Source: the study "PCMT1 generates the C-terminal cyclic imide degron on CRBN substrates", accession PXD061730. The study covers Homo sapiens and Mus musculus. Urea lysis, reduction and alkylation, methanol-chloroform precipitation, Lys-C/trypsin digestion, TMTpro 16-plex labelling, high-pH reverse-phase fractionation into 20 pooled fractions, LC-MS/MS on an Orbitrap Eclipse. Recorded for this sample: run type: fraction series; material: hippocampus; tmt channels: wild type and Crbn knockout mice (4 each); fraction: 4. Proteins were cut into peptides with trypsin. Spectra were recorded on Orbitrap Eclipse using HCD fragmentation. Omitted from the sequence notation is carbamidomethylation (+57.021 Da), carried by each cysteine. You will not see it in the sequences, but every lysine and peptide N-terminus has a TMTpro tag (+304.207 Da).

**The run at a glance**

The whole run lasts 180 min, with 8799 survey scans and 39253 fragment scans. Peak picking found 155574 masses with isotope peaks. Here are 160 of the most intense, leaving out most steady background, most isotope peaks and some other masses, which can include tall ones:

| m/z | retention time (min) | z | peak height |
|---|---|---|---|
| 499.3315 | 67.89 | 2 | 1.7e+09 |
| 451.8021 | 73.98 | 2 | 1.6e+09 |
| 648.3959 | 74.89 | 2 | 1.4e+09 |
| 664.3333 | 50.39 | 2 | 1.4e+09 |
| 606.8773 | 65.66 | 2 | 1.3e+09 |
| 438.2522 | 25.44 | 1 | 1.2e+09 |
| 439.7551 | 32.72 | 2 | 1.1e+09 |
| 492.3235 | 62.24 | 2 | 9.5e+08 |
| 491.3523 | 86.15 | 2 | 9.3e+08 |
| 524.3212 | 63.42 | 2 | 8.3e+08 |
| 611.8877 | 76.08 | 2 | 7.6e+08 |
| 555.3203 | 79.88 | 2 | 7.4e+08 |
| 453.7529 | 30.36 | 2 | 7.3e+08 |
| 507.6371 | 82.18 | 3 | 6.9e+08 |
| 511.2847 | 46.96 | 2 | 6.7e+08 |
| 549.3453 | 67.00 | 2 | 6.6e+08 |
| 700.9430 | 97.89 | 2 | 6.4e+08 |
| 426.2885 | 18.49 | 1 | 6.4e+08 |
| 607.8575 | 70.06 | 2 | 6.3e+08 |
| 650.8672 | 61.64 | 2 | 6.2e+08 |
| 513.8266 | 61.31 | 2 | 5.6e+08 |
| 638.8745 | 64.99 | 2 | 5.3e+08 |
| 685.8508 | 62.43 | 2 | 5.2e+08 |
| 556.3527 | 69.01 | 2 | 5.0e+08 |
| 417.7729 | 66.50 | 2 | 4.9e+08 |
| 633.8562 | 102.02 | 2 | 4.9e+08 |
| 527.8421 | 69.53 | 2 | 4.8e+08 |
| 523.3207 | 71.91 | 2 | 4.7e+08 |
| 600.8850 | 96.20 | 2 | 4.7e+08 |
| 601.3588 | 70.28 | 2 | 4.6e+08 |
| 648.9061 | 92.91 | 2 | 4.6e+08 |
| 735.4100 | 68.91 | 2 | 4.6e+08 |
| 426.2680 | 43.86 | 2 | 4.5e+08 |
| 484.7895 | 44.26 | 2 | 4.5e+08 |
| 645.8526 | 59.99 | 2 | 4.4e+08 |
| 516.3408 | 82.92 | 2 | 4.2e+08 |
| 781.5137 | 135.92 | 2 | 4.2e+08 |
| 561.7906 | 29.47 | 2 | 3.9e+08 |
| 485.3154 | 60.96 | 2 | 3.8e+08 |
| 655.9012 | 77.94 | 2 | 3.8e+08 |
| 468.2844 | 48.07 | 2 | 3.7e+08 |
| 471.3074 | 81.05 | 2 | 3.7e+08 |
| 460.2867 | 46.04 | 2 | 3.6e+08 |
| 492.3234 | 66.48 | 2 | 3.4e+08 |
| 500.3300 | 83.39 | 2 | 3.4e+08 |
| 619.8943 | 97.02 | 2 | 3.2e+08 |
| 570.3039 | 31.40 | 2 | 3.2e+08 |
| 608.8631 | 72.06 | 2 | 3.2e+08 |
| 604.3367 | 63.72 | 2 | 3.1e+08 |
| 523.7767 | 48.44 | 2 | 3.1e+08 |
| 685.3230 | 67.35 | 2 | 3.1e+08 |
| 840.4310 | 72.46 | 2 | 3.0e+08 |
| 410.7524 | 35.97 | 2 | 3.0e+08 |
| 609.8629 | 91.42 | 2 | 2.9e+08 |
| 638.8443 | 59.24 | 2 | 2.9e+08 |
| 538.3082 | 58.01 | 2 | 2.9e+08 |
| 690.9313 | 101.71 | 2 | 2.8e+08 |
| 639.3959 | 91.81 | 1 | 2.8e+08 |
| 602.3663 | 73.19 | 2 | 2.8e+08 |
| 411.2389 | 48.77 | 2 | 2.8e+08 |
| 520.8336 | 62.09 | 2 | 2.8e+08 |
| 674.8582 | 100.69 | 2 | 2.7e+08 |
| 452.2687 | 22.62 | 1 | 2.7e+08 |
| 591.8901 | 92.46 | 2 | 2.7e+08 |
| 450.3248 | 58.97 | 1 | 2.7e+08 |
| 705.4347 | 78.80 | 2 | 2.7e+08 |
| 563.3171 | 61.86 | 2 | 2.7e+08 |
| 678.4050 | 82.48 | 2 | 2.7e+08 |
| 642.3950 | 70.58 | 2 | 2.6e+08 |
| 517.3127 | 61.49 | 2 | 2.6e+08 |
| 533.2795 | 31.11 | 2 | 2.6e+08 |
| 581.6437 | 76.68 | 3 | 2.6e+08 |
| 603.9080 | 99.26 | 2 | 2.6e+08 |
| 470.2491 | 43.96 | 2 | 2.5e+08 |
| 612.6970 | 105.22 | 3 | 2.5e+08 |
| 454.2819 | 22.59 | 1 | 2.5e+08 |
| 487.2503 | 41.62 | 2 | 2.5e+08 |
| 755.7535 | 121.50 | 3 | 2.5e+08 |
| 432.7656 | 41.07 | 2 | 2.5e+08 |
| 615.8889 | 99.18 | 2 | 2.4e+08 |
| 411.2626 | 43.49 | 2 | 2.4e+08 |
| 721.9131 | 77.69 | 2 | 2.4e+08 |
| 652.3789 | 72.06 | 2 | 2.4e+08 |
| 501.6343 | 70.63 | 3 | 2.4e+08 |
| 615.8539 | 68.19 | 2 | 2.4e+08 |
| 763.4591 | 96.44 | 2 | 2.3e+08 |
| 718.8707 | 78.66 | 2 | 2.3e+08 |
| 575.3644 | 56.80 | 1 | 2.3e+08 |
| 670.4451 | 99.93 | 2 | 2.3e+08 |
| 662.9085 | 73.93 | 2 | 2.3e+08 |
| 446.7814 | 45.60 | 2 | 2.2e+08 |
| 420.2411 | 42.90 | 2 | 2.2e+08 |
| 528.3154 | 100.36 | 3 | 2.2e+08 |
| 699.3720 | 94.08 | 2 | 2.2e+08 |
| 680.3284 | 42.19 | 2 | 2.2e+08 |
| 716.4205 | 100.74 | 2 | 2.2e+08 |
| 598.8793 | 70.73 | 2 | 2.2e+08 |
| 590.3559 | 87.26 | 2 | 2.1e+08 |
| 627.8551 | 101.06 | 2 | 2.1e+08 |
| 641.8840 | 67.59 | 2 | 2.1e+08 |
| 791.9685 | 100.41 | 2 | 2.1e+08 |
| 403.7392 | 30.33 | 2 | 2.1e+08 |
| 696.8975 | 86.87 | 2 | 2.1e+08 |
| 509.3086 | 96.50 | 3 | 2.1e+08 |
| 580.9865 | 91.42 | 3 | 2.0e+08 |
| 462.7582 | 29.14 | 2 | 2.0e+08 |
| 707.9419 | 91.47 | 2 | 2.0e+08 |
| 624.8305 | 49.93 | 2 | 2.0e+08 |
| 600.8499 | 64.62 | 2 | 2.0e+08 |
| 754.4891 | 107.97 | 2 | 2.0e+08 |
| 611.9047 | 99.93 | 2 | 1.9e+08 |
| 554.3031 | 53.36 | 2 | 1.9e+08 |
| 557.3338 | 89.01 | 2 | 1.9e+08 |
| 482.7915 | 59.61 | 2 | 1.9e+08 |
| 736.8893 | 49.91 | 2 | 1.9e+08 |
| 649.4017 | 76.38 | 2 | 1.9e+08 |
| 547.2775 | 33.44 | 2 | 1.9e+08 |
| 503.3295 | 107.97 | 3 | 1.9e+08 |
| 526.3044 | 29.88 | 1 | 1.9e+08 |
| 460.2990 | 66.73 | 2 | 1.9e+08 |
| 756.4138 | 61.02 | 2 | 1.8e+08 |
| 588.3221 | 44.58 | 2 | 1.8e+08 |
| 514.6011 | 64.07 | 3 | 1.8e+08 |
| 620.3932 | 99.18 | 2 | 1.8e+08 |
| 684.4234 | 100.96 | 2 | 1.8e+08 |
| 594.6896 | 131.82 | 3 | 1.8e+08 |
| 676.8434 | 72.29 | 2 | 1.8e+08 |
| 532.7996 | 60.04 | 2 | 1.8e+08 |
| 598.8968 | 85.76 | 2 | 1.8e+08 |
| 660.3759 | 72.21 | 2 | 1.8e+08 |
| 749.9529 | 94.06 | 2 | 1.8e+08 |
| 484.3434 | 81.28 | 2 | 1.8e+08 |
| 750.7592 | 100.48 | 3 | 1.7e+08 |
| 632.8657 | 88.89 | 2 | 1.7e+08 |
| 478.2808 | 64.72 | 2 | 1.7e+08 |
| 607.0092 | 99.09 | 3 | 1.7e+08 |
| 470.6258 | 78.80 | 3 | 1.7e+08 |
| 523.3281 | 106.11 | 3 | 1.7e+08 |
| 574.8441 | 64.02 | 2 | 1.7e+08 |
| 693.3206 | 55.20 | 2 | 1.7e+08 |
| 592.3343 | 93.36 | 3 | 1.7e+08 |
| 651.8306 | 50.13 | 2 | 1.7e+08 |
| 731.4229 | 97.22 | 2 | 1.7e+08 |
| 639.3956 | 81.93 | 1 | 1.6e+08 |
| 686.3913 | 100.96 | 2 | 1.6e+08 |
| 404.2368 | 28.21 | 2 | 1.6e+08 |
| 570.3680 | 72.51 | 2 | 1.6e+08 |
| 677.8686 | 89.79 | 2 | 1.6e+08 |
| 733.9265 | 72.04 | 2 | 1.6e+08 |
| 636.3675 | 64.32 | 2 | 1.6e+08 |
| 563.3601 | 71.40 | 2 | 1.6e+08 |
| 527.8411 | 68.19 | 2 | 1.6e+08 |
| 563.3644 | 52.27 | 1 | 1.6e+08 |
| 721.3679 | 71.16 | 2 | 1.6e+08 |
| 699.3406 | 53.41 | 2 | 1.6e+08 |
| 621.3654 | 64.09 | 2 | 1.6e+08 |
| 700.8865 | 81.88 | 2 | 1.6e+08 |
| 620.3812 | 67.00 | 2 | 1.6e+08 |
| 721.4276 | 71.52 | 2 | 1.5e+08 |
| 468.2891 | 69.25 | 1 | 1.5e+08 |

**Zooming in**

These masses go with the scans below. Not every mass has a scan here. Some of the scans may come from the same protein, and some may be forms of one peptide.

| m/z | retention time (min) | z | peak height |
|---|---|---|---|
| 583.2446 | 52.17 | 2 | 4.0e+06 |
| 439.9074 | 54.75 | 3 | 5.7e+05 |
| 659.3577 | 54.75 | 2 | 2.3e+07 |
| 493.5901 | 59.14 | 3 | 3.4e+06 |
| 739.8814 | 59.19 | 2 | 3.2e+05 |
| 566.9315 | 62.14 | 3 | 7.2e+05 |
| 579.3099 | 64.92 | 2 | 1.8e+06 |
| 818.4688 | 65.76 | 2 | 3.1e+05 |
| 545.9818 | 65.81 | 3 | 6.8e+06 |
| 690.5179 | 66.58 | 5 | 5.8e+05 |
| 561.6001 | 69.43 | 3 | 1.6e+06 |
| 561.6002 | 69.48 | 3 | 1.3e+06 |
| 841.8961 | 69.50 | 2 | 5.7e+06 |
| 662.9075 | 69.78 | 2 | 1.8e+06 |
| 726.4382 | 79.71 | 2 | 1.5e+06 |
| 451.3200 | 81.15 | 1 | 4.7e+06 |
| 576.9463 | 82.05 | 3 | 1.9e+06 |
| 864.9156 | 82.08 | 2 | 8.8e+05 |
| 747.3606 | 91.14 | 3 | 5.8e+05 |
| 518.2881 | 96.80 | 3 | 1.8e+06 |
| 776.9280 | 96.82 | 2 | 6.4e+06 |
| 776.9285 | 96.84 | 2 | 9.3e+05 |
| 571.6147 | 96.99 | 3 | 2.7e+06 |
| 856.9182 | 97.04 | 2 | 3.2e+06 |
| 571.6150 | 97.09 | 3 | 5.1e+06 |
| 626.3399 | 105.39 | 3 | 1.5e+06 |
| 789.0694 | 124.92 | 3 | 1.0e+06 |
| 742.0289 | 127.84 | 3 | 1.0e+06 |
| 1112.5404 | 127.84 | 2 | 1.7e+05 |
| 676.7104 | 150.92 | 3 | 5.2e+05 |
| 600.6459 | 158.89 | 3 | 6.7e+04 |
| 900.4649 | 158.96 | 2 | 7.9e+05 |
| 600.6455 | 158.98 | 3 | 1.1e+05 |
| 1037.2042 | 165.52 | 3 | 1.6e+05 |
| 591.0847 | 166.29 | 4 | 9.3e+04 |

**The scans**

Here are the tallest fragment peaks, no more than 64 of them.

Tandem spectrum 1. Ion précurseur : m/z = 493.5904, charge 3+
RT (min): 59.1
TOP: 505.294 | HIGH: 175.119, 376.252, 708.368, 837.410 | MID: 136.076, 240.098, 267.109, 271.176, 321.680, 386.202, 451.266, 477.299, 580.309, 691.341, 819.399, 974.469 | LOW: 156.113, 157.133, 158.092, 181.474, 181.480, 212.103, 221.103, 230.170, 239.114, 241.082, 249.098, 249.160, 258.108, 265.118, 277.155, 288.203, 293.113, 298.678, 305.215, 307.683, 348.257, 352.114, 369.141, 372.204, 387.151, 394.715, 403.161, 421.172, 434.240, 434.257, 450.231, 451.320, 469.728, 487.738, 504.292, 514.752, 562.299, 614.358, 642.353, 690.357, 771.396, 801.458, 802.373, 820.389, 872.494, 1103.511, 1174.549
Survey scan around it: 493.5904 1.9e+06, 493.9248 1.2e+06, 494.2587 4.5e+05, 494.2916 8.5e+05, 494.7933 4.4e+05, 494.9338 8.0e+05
Peptide call: AEHEQEYIR
Est. probability: 0.99
From: TRAF2 and NCK-interacting protein kinase (TNIK, Q9UKE5, Homo sapiens)
Fragment ions:
mz,ion
175.119,y1+ +R
288.203,y2+ +I
451.266,y3+ +Y
580.309,y4+ +E
708.368,y5+ +Q
837.410,y6+ +E
974.469,y7+ +H
487.738,y7++
1103.511,y8+ +E
376.252,b1+ +A
505.294,b2+ +E
642.353,b3+ +H
321.680,b3++
771.396,b4+ +E
386.202,b4++
450.231,b5++ +Q
514.752,b6++ +E
158.092,y1-NH3+
271.176,y2-NH3+
434.240,y3-NH3+
562.299,y4-H2O+
690.357,y5-H2O+
691.341,y5-NH3+
819.399,y6-H2O+
820.389,y6-NH3+
348.257,a1+
477.299,a2+
614.358,a3+
239.114,internal-EH-CO
240.098,internal-EQ-H2O
249.098,internal-EH-H2O
249.160,internal-YI-CO
258.108,internal-EQ
265.118,internal-EY-CO
267.109,internal-EH
277.155,internal-YI
293.113,internal-EY
369.141,internal-EQE-H2O
387.151,internal-EQE
403.161,internal-QEY-H2O
421.172,internal-QEY
136.076,imm. Y
305.215,cleaved tag

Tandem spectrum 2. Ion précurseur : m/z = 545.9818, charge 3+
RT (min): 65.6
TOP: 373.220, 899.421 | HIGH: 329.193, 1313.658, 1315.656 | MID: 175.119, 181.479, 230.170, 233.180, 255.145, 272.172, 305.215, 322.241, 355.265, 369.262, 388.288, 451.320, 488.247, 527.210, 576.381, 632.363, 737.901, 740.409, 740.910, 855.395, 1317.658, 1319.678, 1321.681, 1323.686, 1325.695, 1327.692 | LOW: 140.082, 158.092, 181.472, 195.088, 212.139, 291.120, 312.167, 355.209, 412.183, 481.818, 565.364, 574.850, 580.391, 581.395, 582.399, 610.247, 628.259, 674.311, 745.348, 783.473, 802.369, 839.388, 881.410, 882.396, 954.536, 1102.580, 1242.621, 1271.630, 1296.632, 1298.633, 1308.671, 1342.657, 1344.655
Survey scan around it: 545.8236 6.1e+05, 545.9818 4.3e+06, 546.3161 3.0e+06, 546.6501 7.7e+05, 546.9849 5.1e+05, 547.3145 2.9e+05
Peptide call: KPGAGEDTPR
Est. probability: 0.99
From: Cyclin-G-associated kinase (Gak, Q99KY4)
Fragment ions:
mz,ion
175.119,y1+ +R
272.172,y2+ +P
373.220,y3+ +T
488.247,y4+ +D
674.311,y6+ +GE
745.348,y7+ +A
802.369,y8+ +G
899.421,y9+ +P
369.262,b1++ +K
481.818,b4++ +PGA
574.850,b6++ +GE
632.363,b7++ +D
158.092,y1-NH3+
255.145,y2-NH3+
355.209,y3-H2O+
881.410,y9-H2O+
882.396,y9-NH3+
412.183,internal-PGAGE
527.210,internal-PGAGED
305.215,cleaved tag

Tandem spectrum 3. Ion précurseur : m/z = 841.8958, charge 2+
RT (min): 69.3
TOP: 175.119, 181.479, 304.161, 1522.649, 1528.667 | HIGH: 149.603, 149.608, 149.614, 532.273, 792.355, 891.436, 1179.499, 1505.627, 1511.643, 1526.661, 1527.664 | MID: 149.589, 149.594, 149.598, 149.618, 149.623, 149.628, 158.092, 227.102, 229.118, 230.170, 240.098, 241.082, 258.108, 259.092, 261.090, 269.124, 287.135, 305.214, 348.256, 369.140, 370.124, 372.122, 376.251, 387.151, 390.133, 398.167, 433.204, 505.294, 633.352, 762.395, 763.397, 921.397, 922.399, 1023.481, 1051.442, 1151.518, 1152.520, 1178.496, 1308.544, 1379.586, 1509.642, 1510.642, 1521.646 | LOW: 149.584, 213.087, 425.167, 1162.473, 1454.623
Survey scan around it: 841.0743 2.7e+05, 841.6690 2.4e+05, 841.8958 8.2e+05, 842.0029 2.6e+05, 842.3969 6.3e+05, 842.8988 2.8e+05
Peptide call: AEQEEMEVEER
Est. probability: 0.99
From: Phosphatidylinositol 5-phosphate 4-kinase type-2 beta (Pip4k2b, Q80XI4)
Fragment ions:
mz,ion
175.119,y1+ +R
304.161,y2+ +E
433.204,y3+ +E
532.273,y4+ +V
792.355,y6+ +ME
921.397,y7+ +E
1178.496,y9+ +QE
376.251,b1+ +A
505.294,b2+ +E
633.352,b3+ +Q
762.395,b4+ +E
891.436,b5+ +E
1151.518,b7+ +ME
158.092,y1-NH3+
287.135,y2-NH3+
348.256,a1+
369.140,internal-EQE-H2O
372.122,internal-EEM-H2O
387.151,internal-EQE
390.133,internal-EEM
305.214,cleaved tag

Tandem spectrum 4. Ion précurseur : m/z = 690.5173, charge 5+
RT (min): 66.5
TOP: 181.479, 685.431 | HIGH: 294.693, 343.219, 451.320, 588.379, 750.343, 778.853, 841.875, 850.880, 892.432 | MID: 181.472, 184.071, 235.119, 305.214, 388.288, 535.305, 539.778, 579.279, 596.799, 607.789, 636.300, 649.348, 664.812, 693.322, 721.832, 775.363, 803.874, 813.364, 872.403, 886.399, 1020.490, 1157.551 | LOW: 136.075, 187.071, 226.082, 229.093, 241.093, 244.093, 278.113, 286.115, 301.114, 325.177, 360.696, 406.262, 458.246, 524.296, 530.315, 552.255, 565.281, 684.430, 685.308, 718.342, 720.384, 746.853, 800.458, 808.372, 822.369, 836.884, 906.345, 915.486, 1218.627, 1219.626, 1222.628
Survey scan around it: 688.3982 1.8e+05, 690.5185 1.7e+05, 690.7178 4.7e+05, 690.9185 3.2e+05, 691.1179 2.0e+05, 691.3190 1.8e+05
Peptide call: TENAGDQHGGGGGGGSGAAGGGGGENYDDPHK
Est. probability: 0.99
From: Heterogeneous nuclear ribonucleoprotein L (Hnrnpl, Q8R081)
Fragment ions:
mz,ion
451.320,y1+ +K
588.379,y2+ +H
294.693,y2++
685.431,y3+ +P
343.219,y3++
800.458,y4+ +D
915.486,y5+ +D
458.246,y5++
539.778,y6++ +Y
596.799,y7++ +N
718.342,y10++ +GGE
746.853,y11++ +G
775.363,y12++ +G
803.874,y13++ +G
406.262,b1+ +T
535.305,b2+ +E
649.348,b3+ +N
720.384,b4+ +A
892.432,b6+ +GD
1020.490,b7+ +Q
1157.551,b8+ +H
579.279,b8++
607.789,b9++ +G
636.300,b10++ +G
664.812,b11++ +G
693.322,b12++ +G
721.832,b13++ +G
750.343,b14++ +G
778.853,b15++ +G
822.369,b16++ +S
850.880,b17++ +G
886.399,b18++ +A
813.364,b16-H2O++
841.875,b17-H2O++
187.071,internal-GE
226.082,internal-EN-H2O
229.093,internal-GGGG
235.119,internal-PH
244.093,internal-EN
278.113,internal-NY
301.114,internal-GDQ
136.075,imm. Y
305.214,cleaved tag

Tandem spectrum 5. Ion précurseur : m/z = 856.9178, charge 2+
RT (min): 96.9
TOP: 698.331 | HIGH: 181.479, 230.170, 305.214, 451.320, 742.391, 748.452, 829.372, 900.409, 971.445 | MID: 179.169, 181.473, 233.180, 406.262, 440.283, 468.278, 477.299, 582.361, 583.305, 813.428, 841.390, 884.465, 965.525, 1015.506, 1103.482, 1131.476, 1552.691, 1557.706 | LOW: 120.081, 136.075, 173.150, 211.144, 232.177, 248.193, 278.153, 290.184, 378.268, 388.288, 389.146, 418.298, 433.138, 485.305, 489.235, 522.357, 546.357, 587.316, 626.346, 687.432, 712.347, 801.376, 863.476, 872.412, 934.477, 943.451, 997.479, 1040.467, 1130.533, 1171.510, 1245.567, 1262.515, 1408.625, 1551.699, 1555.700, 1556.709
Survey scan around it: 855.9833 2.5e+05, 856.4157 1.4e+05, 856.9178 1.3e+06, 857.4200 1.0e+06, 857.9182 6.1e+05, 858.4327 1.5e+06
Peptide call: YDDMAACMK
Est. probability: 0.99
From: 14-3-3 protein zeta/delta (Ywhaz, P63101)
Fragment ions:
mz,ion
451.320,y1+ +K
582.361,y2+ +M
742.391,y3+ +C
813.428,y4+ +A
884.465,y5+ +A
1015.506,y6+ +M
1130.533,y7+ +D
1245.567,y8+ +D
468.278,b1+ +Y
583.305,b2+ +D
698.331,b3+ +D
829.372,b4+ +M
900.409,b5+ +A
971.445,b6+ +A
1131.476,b7+ +C
1262.515,b8+ +M
440.283,a1+
801.376,a4+
872.412,a5+
943.451,a6+
1103.482,a7+
389.146,internal-DMAA
433.138,internal-DDMA
136.075,imm. Y
305.214,cleaved tag

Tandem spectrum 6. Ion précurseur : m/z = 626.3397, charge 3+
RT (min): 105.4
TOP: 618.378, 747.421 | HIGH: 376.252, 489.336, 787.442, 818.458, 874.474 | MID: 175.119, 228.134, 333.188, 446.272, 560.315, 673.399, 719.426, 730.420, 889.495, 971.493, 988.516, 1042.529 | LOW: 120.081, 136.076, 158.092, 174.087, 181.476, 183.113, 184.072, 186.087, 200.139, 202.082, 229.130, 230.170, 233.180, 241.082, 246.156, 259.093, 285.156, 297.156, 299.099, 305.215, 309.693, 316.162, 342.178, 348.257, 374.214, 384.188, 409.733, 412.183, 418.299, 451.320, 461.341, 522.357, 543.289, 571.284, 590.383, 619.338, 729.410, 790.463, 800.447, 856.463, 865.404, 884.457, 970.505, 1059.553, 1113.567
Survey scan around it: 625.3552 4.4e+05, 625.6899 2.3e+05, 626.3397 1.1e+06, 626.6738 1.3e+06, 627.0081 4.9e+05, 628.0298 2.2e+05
Peptide call: ALEEAANSGGLNLSAR
Est. probability: 0.99
From: Leucine-rich repeat and calponin homology domain-containing protein 1 (Lrch1, P62046)
Fragment ions:
mz,ion
175.119,y1+ +R
246.156,y2+ +A
333.188,y3+ +S
446.272,y4+ +L
560.315,y5+ +N
673.399,y6+ +L
730.420,y7+ +G
787.442,y8+ +G
874.474,y9+ +S
988.516,y10+ +N
1059.553,y11+ +A
376.252,b1+ +A
489.336,b2+ +L
618.378,b3+ +E
747.421,b4+ +E
818.458,b5+ +A
889.495,b6+ +A
158.092,y1-NH3+
229.130,y2-NH3+
316.162,y3-NH3+
543.289,y5-NH3+
856.463,y9-H2O+
970.505,y10-H2O+
971.493,y10-NH3+
1042.529,y11-NH3+
1113.567,y12-NH3+
729.410,b4-H2O+
800.447,b5-H2O+
348.257,a1+
461.341,a2+
590.383,a3+
719.426,a4+
790.463,a5+
174.087,internal-NS-CO
184.072,internal-NS-H2O
186.087,internal-AN
200.139,internal-LN-CO
202.082,internal-NS
228.134,internal-LN
241.082,internal-EE-H2O
259.093,internal-EE
285.156,internal-GLN
342.178,internal-GGLN
305.215,cleaved tag

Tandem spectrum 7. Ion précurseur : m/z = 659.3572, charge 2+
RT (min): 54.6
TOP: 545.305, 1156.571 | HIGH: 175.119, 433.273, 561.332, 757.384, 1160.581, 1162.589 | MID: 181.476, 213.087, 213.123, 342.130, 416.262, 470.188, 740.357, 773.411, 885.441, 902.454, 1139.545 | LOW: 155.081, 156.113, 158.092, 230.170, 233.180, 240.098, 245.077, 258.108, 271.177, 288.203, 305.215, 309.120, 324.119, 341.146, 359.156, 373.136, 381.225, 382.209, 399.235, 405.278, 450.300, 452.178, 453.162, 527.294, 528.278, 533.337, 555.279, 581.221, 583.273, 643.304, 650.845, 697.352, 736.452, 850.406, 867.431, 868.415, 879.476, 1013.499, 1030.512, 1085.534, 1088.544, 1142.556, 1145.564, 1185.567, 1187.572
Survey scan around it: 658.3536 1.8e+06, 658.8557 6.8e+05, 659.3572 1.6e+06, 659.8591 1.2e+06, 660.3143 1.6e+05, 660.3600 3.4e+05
Peptide call: QQPDEQLR
Est. probability: 0.99
From: Heterogeneous nuclear ribonucleoprotein L (Hnrnpl, Q8R081)
Fragment ions:
mz,ion
175.119,y1+ +R
288.203,y2+ +L
416.262,y3+ +Q
545.305,y4+ +E
757.384,y6+ +PD
885.441,y7+ +Q
433.273,b1+ +Q
561.332,b2+ +Q
773.411,b4+ +PD
902.454,b5+ +E
1030.512,b6+ +Q
158.092,y1-NH3+
271.177,y2-NH3+
399.235,y3-NH3+
527.294,y4-H2O+
528.278,y4-NH3+
643.304,y5-NH3+
740.357,y6-NH3+
867.431,y7-H2O+
868.415,y7-NH3+
405.278,a1+
533.337,a2+
650.845,precursor-NH3++
213.087,internal-PD
240.098,internal-EQ-H2O
245.077,internal-DE
258.108,internal-EQ
324.119,internal-PDE-H2O
341.146,internal-QPD
342.130,internal-PDE
373.136,internal-DEQ
470.188,internal-QPDE
583.273,internal-PDEQL
305.215,cleaved tag

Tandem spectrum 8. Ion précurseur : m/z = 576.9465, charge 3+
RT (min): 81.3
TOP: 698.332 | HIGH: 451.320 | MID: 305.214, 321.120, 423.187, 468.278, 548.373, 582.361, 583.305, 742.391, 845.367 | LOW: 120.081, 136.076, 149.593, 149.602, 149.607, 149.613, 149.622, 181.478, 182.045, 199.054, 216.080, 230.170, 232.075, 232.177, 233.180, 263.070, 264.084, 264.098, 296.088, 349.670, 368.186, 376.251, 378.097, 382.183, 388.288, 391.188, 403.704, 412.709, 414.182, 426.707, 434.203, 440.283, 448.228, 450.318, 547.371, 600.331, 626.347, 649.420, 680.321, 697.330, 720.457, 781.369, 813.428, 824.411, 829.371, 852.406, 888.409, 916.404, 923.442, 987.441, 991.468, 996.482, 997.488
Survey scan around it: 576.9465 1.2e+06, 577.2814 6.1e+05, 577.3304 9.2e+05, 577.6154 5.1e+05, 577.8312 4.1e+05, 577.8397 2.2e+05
Relative to scan 5, the neutral mass is about 16.00 Da heavier. Shared peaks include scan 5's b1+, b2+, b3+, y1+, y2+, y3+ and y4+. Shifted by that mass: scan 5's b4+ to 845.367, b5+ to 916.404, b6+ to 987.441.
Peptide call: YDDM[+15.9949]AACMK
Est. probability: 0.99
From: 14-3-3 protein zeta/delta (Ywhaz, P63101)
Fragment ions:
mz,ion
451.320,y1+ +K
582.361,y2+ +M
742.391,y3+ +C
813.428,y4+ +A
468.278,b1+ +Y
583.305,b2+ +D
698.332,b3+ +D
845.367,b4+ +M[+15.9949]
916.404,b5+ +A
987.441,b6+ +A
680.321,b3-H2O+
781.369,b4-CH4SO+
852.406,b5-CH4SO+
923.442,b6-CH4SO+
440.283,a1+
888.409,a5+
232.075,internal-AC
263.070,internal-DM[+15.9949]
378.097,internal-DDM[+15.9949]
136.076,imm. Y
305.214,cleaved tag

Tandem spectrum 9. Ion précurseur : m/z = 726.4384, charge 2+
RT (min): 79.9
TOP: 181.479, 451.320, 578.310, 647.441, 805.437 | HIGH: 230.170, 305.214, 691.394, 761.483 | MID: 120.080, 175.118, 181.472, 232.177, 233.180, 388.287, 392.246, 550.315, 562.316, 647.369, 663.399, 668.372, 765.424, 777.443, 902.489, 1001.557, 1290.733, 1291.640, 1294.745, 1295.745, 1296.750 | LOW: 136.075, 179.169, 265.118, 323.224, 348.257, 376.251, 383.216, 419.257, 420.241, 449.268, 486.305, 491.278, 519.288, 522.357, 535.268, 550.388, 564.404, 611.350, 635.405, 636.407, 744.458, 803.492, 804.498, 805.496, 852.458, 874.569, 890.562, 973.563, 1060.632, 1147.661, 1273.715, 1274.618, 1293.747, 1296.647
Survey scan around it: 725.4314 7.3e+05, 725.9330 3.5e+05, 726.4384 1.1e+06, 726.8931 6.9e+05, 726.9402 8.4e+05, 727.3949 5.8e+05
Peptide call: SGEINPVK
Est. probability: 0.99
From: PHD and RING finger domain-containing protein 1 (Phrf1, A6H619) (or a close relative)
Fragment ions:
mz,ion
451.320,y1+ +K
550.388,y2+ +V
647.441,y3+ +P
761.483,y4+ +N
874.569,y5+ +I
1060.632,y7+ +GE
392.246,b1+ +S
449.268,b2+ +G
578.310,b3+ +E
691.394,b4+ +I
805.437,b5+ +N
902.489,b6+ +P
1001.557,b7+ +V
744.458,y4-NH3+
550.315,a3+
663.399,a4+
777.443,a5+
973.563,a7+
305.214,cleaved tag

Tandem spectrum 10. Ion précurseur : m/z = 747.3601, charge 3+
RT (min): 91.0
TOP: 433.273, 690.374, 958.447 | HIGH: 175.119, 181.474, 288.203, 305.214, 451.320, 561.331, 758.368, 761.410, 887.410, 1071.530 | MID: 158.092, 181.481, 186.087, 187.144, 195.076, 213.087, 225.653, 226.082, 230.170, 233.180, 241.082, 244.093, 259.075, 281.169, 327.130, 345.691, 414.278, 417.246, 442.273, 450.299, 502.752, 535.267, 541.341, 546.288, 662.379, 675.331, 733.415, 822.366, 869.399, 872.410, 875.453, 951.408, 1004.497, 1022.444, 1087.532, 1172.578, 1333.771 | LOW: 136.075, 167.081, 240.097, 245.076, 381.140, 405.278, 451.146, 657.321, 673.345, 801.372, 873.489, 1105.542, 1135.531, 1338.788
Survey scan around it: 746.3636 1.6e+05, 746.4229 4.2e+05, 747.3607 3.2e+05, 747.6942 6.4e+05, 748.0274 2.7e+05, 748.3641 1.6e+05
Peptide call: QQEANETLAEM[+15.9949]EEELR
Est. probability: 0.99
From: Vesicle transport through interaction with t-SNAREs homolog 1B (Vti1b, O88384)
Fragment ions:
mz,ion
175.119,y1+ +R
288.203,y2+ +L
417.246,y3+ +E
546.288,y4+ +E
675.331,y5+ +E
822.366,y6+ +M[+15.9949]
951.408,y7+ +E
1022.444,y8+ +A
1135.531,y9+ +L
433.273,b1+ +Q
561.331,b2+ +Q
690.374,b3+ +E
761.410,b4+ +A
875.453,b5+ +N
1004.497,b6+ +E
1105.542,b7+ +T
158.092,y1-NH3+
657.321,y5-H2O+
758.368,y6-CH4SO+
887.410,y7-CH4SO+
958.447,y8-CH4SO+
1071.530,y9-CH4SO+
1172.578,y10-CH4SO+
673.345,b3-NH3+
1087.532,b7-H2O+
405.278,a1+
662.379,a3+
733.415,a4+
186.087,internal-AN
226.082,internal-NE-H2O
244.093,internal-NE
305.214,cleaved tag

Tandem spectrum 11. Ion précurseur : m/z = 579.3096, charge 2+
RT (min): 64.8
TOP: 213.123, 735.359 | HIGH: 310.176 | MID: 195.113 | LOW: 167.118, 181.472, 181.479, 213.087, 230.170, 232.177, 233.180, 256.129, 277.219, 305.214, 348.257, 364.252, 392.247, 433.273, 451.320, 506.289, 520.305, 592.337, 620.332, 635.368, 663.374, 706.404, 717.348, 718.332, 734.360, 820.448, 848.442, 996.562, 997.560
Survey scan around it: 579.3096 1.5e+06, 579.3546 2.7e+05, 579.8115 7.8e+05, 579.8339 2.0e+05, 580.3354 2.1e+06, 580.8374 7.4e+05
Peptide call: SNNDIPPP
Est. probability: 0.98
From: Ataxin-10 (Atxn10, P28658)
Fragment ions:
mz,ion
213.123,y2+ +PP
310.176,y3+ +P
392.247,b1+ +S
506.289,b2+ +N
620.332,b3+ +N
735.359,b4+ +D
848.442,b5+ +I
195.113,y2-H2O+
717.348,b4-H2O+
718.332,b4-NH3+
364.252,a1+
592.337,a3+
820.448,a5+
305.214,cleaved tag

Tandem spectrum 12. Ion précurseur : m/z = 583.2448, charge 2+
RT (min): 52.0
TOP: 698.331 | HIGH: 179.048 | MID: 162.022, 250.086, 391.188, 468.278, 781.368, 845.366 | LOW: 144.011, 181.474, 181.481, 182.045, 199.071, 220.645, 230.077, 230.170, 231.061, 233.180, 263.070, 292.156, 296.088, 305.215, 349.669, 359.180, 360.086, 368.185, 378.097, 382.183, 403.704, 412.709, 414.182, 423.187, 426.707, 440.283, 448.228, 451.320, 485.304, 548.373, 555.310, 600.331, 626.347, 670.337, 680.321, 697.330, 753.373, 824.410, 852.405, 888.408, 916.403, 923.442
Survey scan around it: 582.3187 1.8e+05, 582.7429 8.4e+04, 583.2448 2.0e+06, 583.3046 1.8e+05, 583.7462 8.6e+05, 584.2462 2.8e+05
Against scan 8, this peptide measures about 563.34 Da lighter. Shared peaks include scan 8's b1+, b3+, b4+ and b5+. Moved by the same mass: that scan's y3+ to 179.048 (y1+ here), y4+ to 250.086 (y2+ here).
Peptide call: YDDM[+15.9949]AAC
Est. probability: 0.98
From: 14-3-3 protein zeta/delta (Ywhaz, P63101)
Fragment ions:
mz,ion
179.048,y1+ +C
250.086,y2+ +A
468.278,b1+ +Y
698.331,b3+ +DD
845.366,b4+ +M[+15.9949]
916.403,b5+ +A
680.321,b3-H2O+
781.368,b4-CH4SO+
852.405,b5-CH4SO+
923.442,b6-CH4SO+
440.283,a1+
555.310,a2+
670.337,a3+
888.408,a5+
231.061,internal-DD
263.070,internal-DM[+15.9949]
378.097,internal-DDM[+15.9949]
305.215,cleaved tag

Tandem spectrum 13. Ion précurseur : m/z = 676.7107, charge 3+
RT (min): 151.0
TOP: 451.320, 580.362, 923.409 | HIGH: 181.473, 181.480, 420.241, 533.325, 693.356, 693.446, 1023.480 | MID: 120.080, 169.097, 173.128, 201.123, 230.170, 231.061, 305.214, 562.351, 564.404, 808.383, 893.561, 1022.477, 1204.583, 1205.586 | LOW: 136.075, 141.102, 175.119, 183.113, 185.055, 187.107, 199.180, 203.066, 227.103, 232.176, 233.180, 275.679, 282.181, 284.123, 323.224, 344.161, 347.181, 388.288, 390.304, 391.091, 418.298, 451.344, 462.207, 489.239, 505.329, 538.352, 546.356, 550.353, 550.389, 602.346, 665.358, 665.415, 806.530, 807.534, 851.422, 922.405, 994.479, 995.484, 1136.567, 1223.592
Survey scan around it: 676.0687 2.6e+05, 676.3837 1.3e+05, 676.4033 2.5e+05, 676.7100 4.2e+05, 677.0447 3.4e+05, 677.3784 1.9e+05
Peptide call: DICN[+0.9840]DVLSLLEK
Est. probability: 0.99
From: 14-3-3 protein zeta/delta (Ywhaz, P63101)
Fragment ions:
mz,ion
451.320,y1+ +K
580.362,y2+ +E
693.446,y3+ +L
806.530,y4+ +L
893.561,y5+ +S
420.241,b1+ +D
533.325,b2+ +I
693.356,b3+ +C
808.383,b4+ +N[+0.9840]
923.409,b5+ +D
1022.477,b6+ +V
562.351,y2-H2O+
1204.583,b8-H2O+
505.329,a2+
665.358,a3+
994.479,a6+
173.128,internal-LS-CO
183.113,internal-LS-H2O
201.123,internal-LS
203.066,internal-N[+0.9840]D-CO
231.061,internal-N[+0.9840]D
391.091,internal-CN[+0.9840]D
305.214,cleaved tag
995.484,a6+ iso1
1023.480,b6+ iso1

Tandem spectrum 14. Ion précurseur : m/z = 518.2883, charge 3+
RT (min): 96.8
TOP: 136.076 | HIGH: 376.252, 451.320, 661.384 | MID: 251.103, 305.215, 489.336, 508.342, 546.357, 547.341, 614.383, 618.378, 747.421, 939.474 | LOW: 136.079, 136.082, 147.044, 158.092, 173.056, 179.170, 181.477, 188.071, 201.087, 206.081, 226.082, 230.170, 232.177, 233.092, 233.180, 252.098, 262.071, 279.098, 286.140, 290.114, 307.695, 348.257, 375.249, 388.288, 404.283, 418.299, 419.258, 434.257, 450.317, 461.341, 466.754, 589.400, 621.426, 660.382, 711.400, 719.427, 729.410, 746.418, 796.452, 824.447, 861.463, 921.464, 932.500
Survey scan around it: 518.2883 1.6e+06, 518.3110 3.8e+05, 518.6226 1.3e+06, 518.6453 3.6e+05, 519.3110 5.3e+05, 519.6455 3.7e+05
Peptide call: ALGDYDYK
Est. probability: 0.99
From: Protein phosphatase 1B (Ppm1b, Q99NF7)
Fragment ions:
mz,ion
451.320,y1+ +K
614.383,y2+ +Y
307.695,y2++
729.410,y3+ +D
376.252,b1+ +A
489.336,b2+ +L
546.357,b3+ +G
661.384,b4+ +D
824.447,b5+ +Y
939.474,b6+ +D
711.400,y3-H2O+
921.464,b6-H2O+
348.257,a1+
461.341,a2+
796.452,a5+
173.056,internal-GD
251.103,internal-DY-CO
279.098,internal-DY
286.140,internal-LGD
136.076,imm. Y
305.215,cleaved tag

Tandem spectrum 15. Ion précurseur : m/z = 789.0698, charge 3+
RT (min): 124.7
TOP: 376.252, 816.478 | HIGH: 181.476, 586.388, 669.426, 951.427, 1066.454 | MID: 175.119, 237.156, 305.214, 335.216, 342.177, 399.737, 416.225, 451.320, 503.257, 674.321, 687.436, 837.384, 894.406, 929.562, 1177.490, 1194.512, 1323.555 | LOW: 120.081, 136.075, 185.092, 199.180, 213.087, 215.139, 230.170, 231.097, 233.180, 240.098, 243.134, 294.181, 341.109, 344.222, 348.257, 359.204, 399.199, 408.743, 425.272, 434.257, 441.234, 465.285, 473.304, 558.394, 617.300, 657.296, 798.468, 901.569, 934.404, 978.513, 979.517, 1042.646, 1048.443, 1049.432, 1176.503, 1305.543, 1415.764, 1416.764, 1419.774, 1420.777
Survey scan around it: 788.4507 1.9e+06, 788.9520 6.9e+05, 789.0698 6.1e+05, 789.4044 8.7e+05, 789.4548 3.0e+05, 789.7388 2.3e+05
Peptide call: APITELLEQN[+0.9840]GGYGNSGPSR
Est. probability: 0.99
From: Cyclin-G-associated kinase (Gak, Q99KY4)
Fragment ions:
mz,ion
175.119,y1+ +R
359.204,y3+ +PS
416.225,y4+ +G
503.257,y5+ +S
617.300,y6+ +N
674.321,y7+ +G
837.384,y8+ +Y
894.406,y9+ +G
951.427,y10+ +G
1066.454,y11+ +N[+0.9840]
1194.512,y12+ +Q
1323.555,y13+ +E
376.252,b1+ +A
473.304,b2+ +P
586.388,b3+ +I
687.436,b4+ +T
816.478,b5+ +E
929.562,b6+ +L
1042.646,b7+ +L
342.177,y3-NH3+
399.199,y4-NH3+
657.296,y7-NH3+
934.404,y10-NH3+
1048.443,y11-H2O+
1049.432,y11-NH3+
1176.503,y12-H2O+
1177.490,y12-NH3+
1305.543,y13-H2O+
669.426,b4-H2O+
798.468,b5-H2O+
348.257,a1+
558.394,a3+
901.569,a6+
185.092,internal-PS
213.087,internal-TE-H2O
215.139,internal-IT
231.097,internal-TE
243.134,internal-EL
441.234,internal-PITE
136.075,imm. Y
305.214,cleaved tag

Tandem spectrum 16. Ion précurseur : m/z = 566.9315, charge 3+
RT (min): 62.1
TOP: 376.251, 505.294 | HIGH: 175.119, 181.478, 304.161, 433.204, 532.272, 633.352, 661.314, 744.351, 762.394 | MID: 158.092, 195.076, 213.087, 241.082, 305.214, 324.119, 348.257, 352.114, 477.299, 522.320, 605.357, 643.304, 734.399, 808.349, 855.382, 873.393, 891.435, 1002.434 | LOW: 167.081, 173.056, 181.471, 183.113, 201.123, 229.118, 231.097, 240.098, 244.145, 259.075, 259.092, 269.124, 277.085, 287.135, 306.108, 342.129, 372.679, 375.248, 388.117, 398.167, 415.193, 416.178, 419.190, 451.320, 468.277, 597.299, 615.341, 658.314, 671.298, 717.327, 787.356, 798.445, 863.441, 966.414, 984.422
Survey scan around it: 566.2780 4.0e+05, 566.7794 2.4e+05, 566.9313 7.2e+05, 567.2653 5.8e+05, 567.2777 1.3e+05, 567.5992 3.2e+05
Compared with scan 3, the neutral mass is about 16.00 Da heavier. The peaks in common include that scan's b2+, b3+, b4+, b5+, y1+, y2+, y3+ and y4+. Moved by the same mass: that scan's y6+ to 808.349.
Peptide call: AEQEEM[+15.9949]EVEER
Est. probability: 0.99
From: Phosphatidylinositol 5-phosphate 4-kinase type-2 beta (Pip4k2b, Q80XI4)
Fragment ions:
mz,ion
175.119,y1+ +R
304.161,y2+ +E
433.204,y3+ +E
532.272,y4+ +V
661.314,y5+ +E
808.349,y6+ +M[+15.9949]
376.251,b1+ +A
505.294,b2+ +E
633.352,b3+ +Q
762.394,b4+ +E
891.435,b5+ +E
158.092,y1-NH3+
287.135,y2-NH3+
415.193,y3-H2O+
416.178,y3-NH3+
643.304,y5-H2O+
744.351,y6-CH4SO+
873.393,y7-CH4SO+
1002.434,y8-CH4SO+
615.341,b3-H2O+
348.257,a1+
477.299,a2+
605.357,a3+
734.399,a4+
863.441,a5+
201.123,internal-EV-CO
229.118,internal-EV
231.097,internal-EE-CO
241.082,internal-EE-H2O
259.075,internal-EM[+15.9949]-H2O
259.092,internal-EE
277.085,internal-EM[+15.9949]
305.214,cleaved tag

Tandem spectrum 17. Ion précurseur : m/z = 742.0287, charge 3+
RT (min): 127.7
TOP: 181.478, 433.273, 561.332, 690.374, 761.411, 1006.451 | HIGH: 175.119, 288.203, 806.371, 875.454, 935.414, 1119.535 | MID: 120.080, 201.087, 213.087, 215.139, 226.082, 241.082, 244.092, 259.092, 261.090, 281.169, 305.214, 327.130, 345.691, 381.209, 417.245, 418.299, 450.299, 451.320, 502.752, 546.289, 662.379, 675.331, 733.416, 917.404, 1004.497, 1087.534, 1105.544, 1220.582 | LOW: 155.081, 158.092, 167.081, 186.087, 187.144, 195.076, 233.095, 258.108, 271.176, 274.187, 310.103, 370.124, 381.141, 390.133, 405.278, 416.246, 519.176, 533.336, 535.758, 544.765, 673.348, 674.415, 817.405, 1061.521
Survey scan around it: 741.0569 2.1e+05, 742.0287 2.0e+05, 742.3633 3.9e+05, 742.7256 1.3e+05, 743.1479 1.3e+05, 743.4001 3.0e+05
Compared with scan 10, the neutral mass is about 15.99 Da lighter. Shared peaks include scan 10's b5+, b6+, b7+, y1+, y2+, y3+, y4+ and y5+. Shifted by that mass: scan 10's y6+ to 806.371, y7+ to 935.414, y8+ to 1006.451, y9+ to 1119.535.
Peptide call: QQEANETLAEMEEELR
Est. probability: 0.99
From: Vesicle transport through interaction with t-SNAREs homolog 1B (Vti1b, O88384)
Fragment ions:
mz,ion
175.119,y1+ +R
288.203,y2+ +L
417.245,y3+ +E
546.289,y4+ +E
675.331,y5+ +E
806.371,y6+ +M
935.414,y7+ +E
1006.451,y8+ +A
1119.535,y9+ +L
1220.582,y10+ +T
433.273,b1+ +Q
561.332,b2+ +Q
690.374,b3+ +E
761.411,b4+ +A
875.454,b5+ +N
1004.497,b6+ +E
1105.544,b7+ +T
158.092,y1-NH3+
271.176,y2-NH3+
917.404,y7-H2O+
673.348,b3-NH3+
1087.534,b7-H2O+
405.278,a1+
533.336,a2+
662.379,a3+
733.416,a4+
186.087,internal-AN
187.144,internal-TL-CO
201.087,internal-EA
215.139,internal-TL
226.082,internal-NE-H2O
233.095,internal-EM-CO
241.082,internal-EE-H2O
244.092,internal-NE
258.108,internal-QE
259.092,internal-EE
261.090,internal-EM
390.133,internal-EME
519.176,internal-EMEE
305.214,cleaved tag

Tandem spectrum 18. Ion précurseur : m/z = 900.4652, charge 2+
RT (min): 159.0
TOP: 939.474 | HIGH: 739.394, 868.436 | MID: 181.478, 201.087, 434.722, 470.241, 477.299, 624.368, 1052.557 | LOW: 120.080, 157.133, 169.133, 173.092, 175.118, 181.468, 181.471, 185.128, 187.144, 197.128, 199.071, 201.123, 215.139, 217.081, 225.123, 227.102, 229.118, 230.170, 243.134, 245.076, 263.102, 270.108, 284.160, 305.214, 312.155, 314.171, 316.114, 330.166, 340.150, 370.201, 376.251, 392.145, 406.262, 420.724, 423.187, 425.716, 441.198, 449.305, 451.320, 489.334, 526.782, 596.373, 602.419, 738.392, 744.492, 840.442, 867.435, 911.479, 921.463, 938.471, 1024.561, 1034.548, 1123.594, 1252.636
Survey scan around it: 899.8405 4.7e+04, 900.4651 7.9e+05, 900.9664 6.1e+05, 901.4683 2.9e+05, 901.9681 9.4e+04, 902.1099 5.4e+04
Peptide call: TAFDEAIAELDTLS
Est. probability: 0.99
From: 14-3-3 protein zeta/delta (Ywhaz, P63101)
Fragment ions:
mz,ion
406.262,b1+ +T
477.299,b2+ +A
624.368,b3+ +F
739.394,b4+ +D
868.436,b5+ +E
939.474,b6+ +A
1052.557,b7+ +I
1123.594,b8+ +A
1252.636,b9+ +E
201.123,y2-H2O+
921.463,b6-H2O+
1034.548,b7-H2O+
449.305,a2+
596.373,a3+
840.442,a5+
911.479,a6+
1024.561,a7+
157.133,internal-AI-CO
173.092,internal-EA-CO
185.128,internal-AI
187.144,internal-TL-CO
197.128,internal-TL-H2O
199.071,internal-DT-H2O
201.087,internal-EA
215.139,internal-TL
217.081,internal-DT
225.123,internal-EL-H2O
229.118,internal-LD
243.134,internal-EL
245.076,internal-DE
263.102,internal-FD
312.155,internal-LDT-H2O
314.171,internal-EAI
316.114,internal-DEA
330.166,internal-LDT
392.145,internal-FDE
120.080,imm. F
305.214,cleaved tag

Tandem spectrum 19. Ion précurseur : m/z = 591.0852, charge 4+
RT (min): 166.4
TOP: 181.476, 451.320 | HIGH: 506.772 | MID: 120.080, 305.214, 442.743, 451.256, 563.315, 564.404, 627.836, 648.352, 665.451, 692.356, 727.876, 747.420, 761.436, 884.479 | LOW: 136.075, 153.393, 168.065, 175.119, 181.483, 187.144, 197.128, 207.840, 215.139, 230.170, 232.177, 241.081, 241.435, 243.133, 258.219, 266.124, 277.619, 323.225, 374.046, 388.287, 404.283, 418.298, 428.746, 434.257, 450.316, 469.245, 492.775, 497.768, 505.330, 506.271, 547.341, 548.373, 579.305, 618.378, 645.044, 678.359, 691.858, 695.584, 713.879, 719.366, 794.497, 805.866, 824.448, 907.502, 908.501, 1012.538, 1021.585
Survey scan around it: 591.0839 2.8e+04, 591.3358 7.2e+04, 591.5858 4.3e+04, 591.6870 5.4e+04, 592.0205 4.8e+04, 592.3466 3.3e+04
Peptide call: EIAEHQLEEALETLK
Est. probability: 0.99
From: Protein bicaudal D homolog 1 (Bicd1, Q8BR07)
Fragment ions:
mz,ion
451.320,y1+ +K
564.404,y2+ +L
665.451,y3+ +T
794.497,y4+ +E
434.257,b1+ +E
547.341,b2+ +I
618.378,b3+ +A
747.420,b4+ +E
884.479,b5+ +H
442.743,b5++
1012.538,b6+ +Q
506.772,b6++
563.315,b7++ +L
627.836,b8++ +E
692.356,b9++ +E
727.876,b10++ +A
497.768,b6-H2O++
719.366,b10-NH3++
187.144,internal-TL-CO
197.128,internal-TL-H2O
215.139,internal-TL
243.133,internal-LE
266.124,internal-HQ
305.214,cleaved tag

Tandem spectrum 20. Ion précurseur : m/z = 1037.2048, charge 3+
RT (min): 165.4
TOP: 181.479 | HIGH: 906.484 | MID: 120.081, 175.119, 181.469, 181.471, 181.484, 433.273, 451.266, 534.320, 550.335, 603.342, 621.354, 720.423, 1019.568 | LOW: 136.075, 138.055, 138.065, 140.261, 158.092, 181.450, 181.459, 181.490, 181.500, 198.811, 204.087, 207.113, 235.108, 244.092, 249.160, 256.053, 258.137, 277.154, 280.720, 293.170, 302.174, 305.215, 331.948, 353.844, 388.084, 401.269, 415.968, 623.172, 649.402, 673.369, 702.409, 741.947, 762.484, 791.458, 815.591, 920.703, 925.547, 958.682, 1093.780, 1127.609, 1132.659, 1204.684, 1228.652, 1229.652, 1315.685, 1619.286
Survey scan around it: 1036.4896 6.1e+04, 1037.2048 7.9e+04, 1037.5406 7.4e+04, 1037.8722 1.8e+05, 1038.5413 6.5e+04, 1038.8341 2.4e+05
Peptide call: QTSVADLLASFNDQSTSDYLVVYLR
Est. probability: 0.99
From: Ubiquitin thioesterase OTUB1 (Otub1, Q7TQI3)
Fragment ions:
mz,ion
175.119,y1+ +R
451.266,y3+ +YL
550.335,y4+ +V
649.402,y5+ +V
762.484,y6+ +L
925.547,y7+ +Y
1127.609,y9+ +SD
1228.652,y10+ +T
1315.685,y11+ +S
433.273,b1+ +Q
534.320,b2+ +T
621.354,b3+ +S
720.423,b4+ +V
791.458,b5+ +A
906.484,b6+ +D
1019.568,b7+ +L
1132.659,b8+ +L
158.092,y1-NH3+
603.342,b3-H2O+
702.409,b4-H2O+
207.113,internal-SF-CO
235.108,internal-SF
244.092,internal-DQ
249.160,internal-YL-CO
277.154,internal-YL
120.081,imm. F
136.075,imm. Y
305.215,cleaved tag
1229.652,y10+ iso1

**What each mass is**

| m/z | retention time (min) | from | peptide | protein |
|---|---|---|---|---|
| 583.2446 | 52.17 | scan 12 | YDDM[+15.9949]AAC | Ywhaz |
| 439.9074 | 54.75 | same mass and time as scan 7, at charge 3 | QQPDEQLR | Hnrnpl |
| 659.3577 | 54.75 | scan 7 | QQPDEQLR | Hnrnpl |
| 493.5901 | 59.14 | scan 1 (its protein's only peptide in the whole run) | AEHEQEYIR | TNIK (rests on one peptide) |
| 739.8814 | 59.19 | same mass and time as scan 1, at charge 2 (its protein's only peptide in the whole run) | AEHEQEYIR | TNIK (rests on one peptide) |
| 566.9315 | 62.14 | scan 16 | AEQEEM[+15.9949]EVEER | Pip4k2b |
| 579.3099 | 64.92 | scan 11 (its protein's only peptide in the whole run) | SNNDIPPP | Atxn10 (rests on one peptide) |
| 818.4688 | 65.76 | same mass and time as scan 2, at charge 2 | KPGAGEDTPR | Gak |
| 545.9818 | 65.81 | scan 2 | KPGAGEDTPR | Gak |
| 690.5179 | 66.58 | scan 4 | TENAGDQHGGGGGGGSGAAGGGGGENYDDPHK | Hnrnpl |
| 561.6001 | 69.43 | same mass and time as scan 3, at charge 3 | AEQEEMEVEER | Pip4k2b |
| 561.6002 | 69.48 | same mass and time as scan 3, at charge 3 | AEQEEMEVEER | Pip4k2b |
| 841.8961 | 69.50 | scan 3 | AEQEEMEVEER | Pip4k2b |
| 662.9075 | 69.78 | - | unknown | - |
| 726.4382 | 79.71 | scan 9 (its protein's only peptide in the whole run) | SGEINPVK | Phrf1 (or a close relative) (rests on one peptide) |
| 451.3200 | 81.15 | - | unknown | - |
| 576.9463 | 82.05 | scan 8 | YDDM[+15.9949]AACMK | Ywhaz |
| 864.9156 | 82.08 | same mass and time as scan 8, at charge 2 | YDDM[+15.9949]AACMK | Ywhaz |
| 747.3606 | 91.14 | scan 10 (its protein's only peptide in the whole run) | QQEANETLAEM[+15.9949]EEELR | Vti1b (rests on one peptide) |
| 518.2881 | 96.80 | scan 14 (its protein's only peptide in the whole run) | ALGDYDYK | Ppm1b (rests on one peptide) |
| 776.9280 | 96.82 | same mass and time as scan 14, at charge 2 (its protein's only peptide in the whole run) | ALGDYDYK | Ppm1b (rests on one peptide) |
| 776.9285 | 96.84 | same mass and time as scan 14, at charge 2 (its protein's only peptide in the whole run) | ALGDYDYK | Ppm1b (rests on one peptide) |
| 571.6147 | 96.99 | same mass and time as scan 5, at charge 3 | YDDMAACMK | Ywhaz |
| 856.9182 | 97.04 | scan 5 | YDDMAACMK | Ywhaz |
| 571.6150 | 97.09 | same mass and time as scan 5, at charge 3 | YDDMAACMK | Ywhaz |
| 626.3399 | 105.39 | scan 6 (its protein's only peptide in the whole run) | ALEEAANSGGLNLSAR | Lrch1 (rests on one peptide) |
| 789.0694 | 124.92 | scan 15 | APITELLEQN[+0.9840]GGYGNSGPSR | Gak |
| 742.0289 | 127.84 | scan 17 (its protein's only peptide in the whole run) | QQEANETLAEMEEELR | Vti1b (rests on one peptide) |
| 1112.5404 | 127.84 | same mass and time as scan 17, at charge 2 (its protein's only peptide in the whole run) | QQEANETLAEMEEELR | Vti1b (rests on one peptide) |
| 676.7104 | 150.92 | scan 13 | DICN[+0.9840]DVLSLLEK | Ywhaz |
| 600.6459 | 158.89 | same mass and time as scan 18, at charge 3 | TAFDEAIAELDTLS | Ywhaz |
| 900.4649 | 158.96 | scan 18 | TAFDEAIAELDTLS | Ywhaz |
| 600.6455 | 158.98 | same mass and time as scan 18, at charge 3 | TAFDEAIAELDTLS | Ywhaz |
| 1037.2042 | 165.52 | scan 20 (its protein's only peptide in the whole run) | QTSVADLLASFNDQSTSDYLVVYLR | Otub1 (rests on one peptide) |
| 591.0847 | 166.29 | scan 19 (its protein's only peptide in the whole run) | EIAEHQLEEALETLK | Bicd1 (rests on one peptide) |

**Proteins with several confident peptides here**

- Scans 2 and 15: 2 peptides of Cyclin-G-associated kinase (Gak, Q99KY4). These scans cover residues 326-345 and 840-849 of its 1305 residues.
- Scans 4 and 7: 2 peptides of Heterogeneous nuclear ribonucleoprotein L (Hnrnpl, Q8R081). These scans cover residues 20-27 and 63-94 of its 586 residues.
- Scans 5, 8, 12, 13 and 18: 4 peptides of 14-3-3 protein zeta/delta (Ywhaz, P63101). These scans cover residues 19-27, 92-103 and 194-207 of its 245 residues.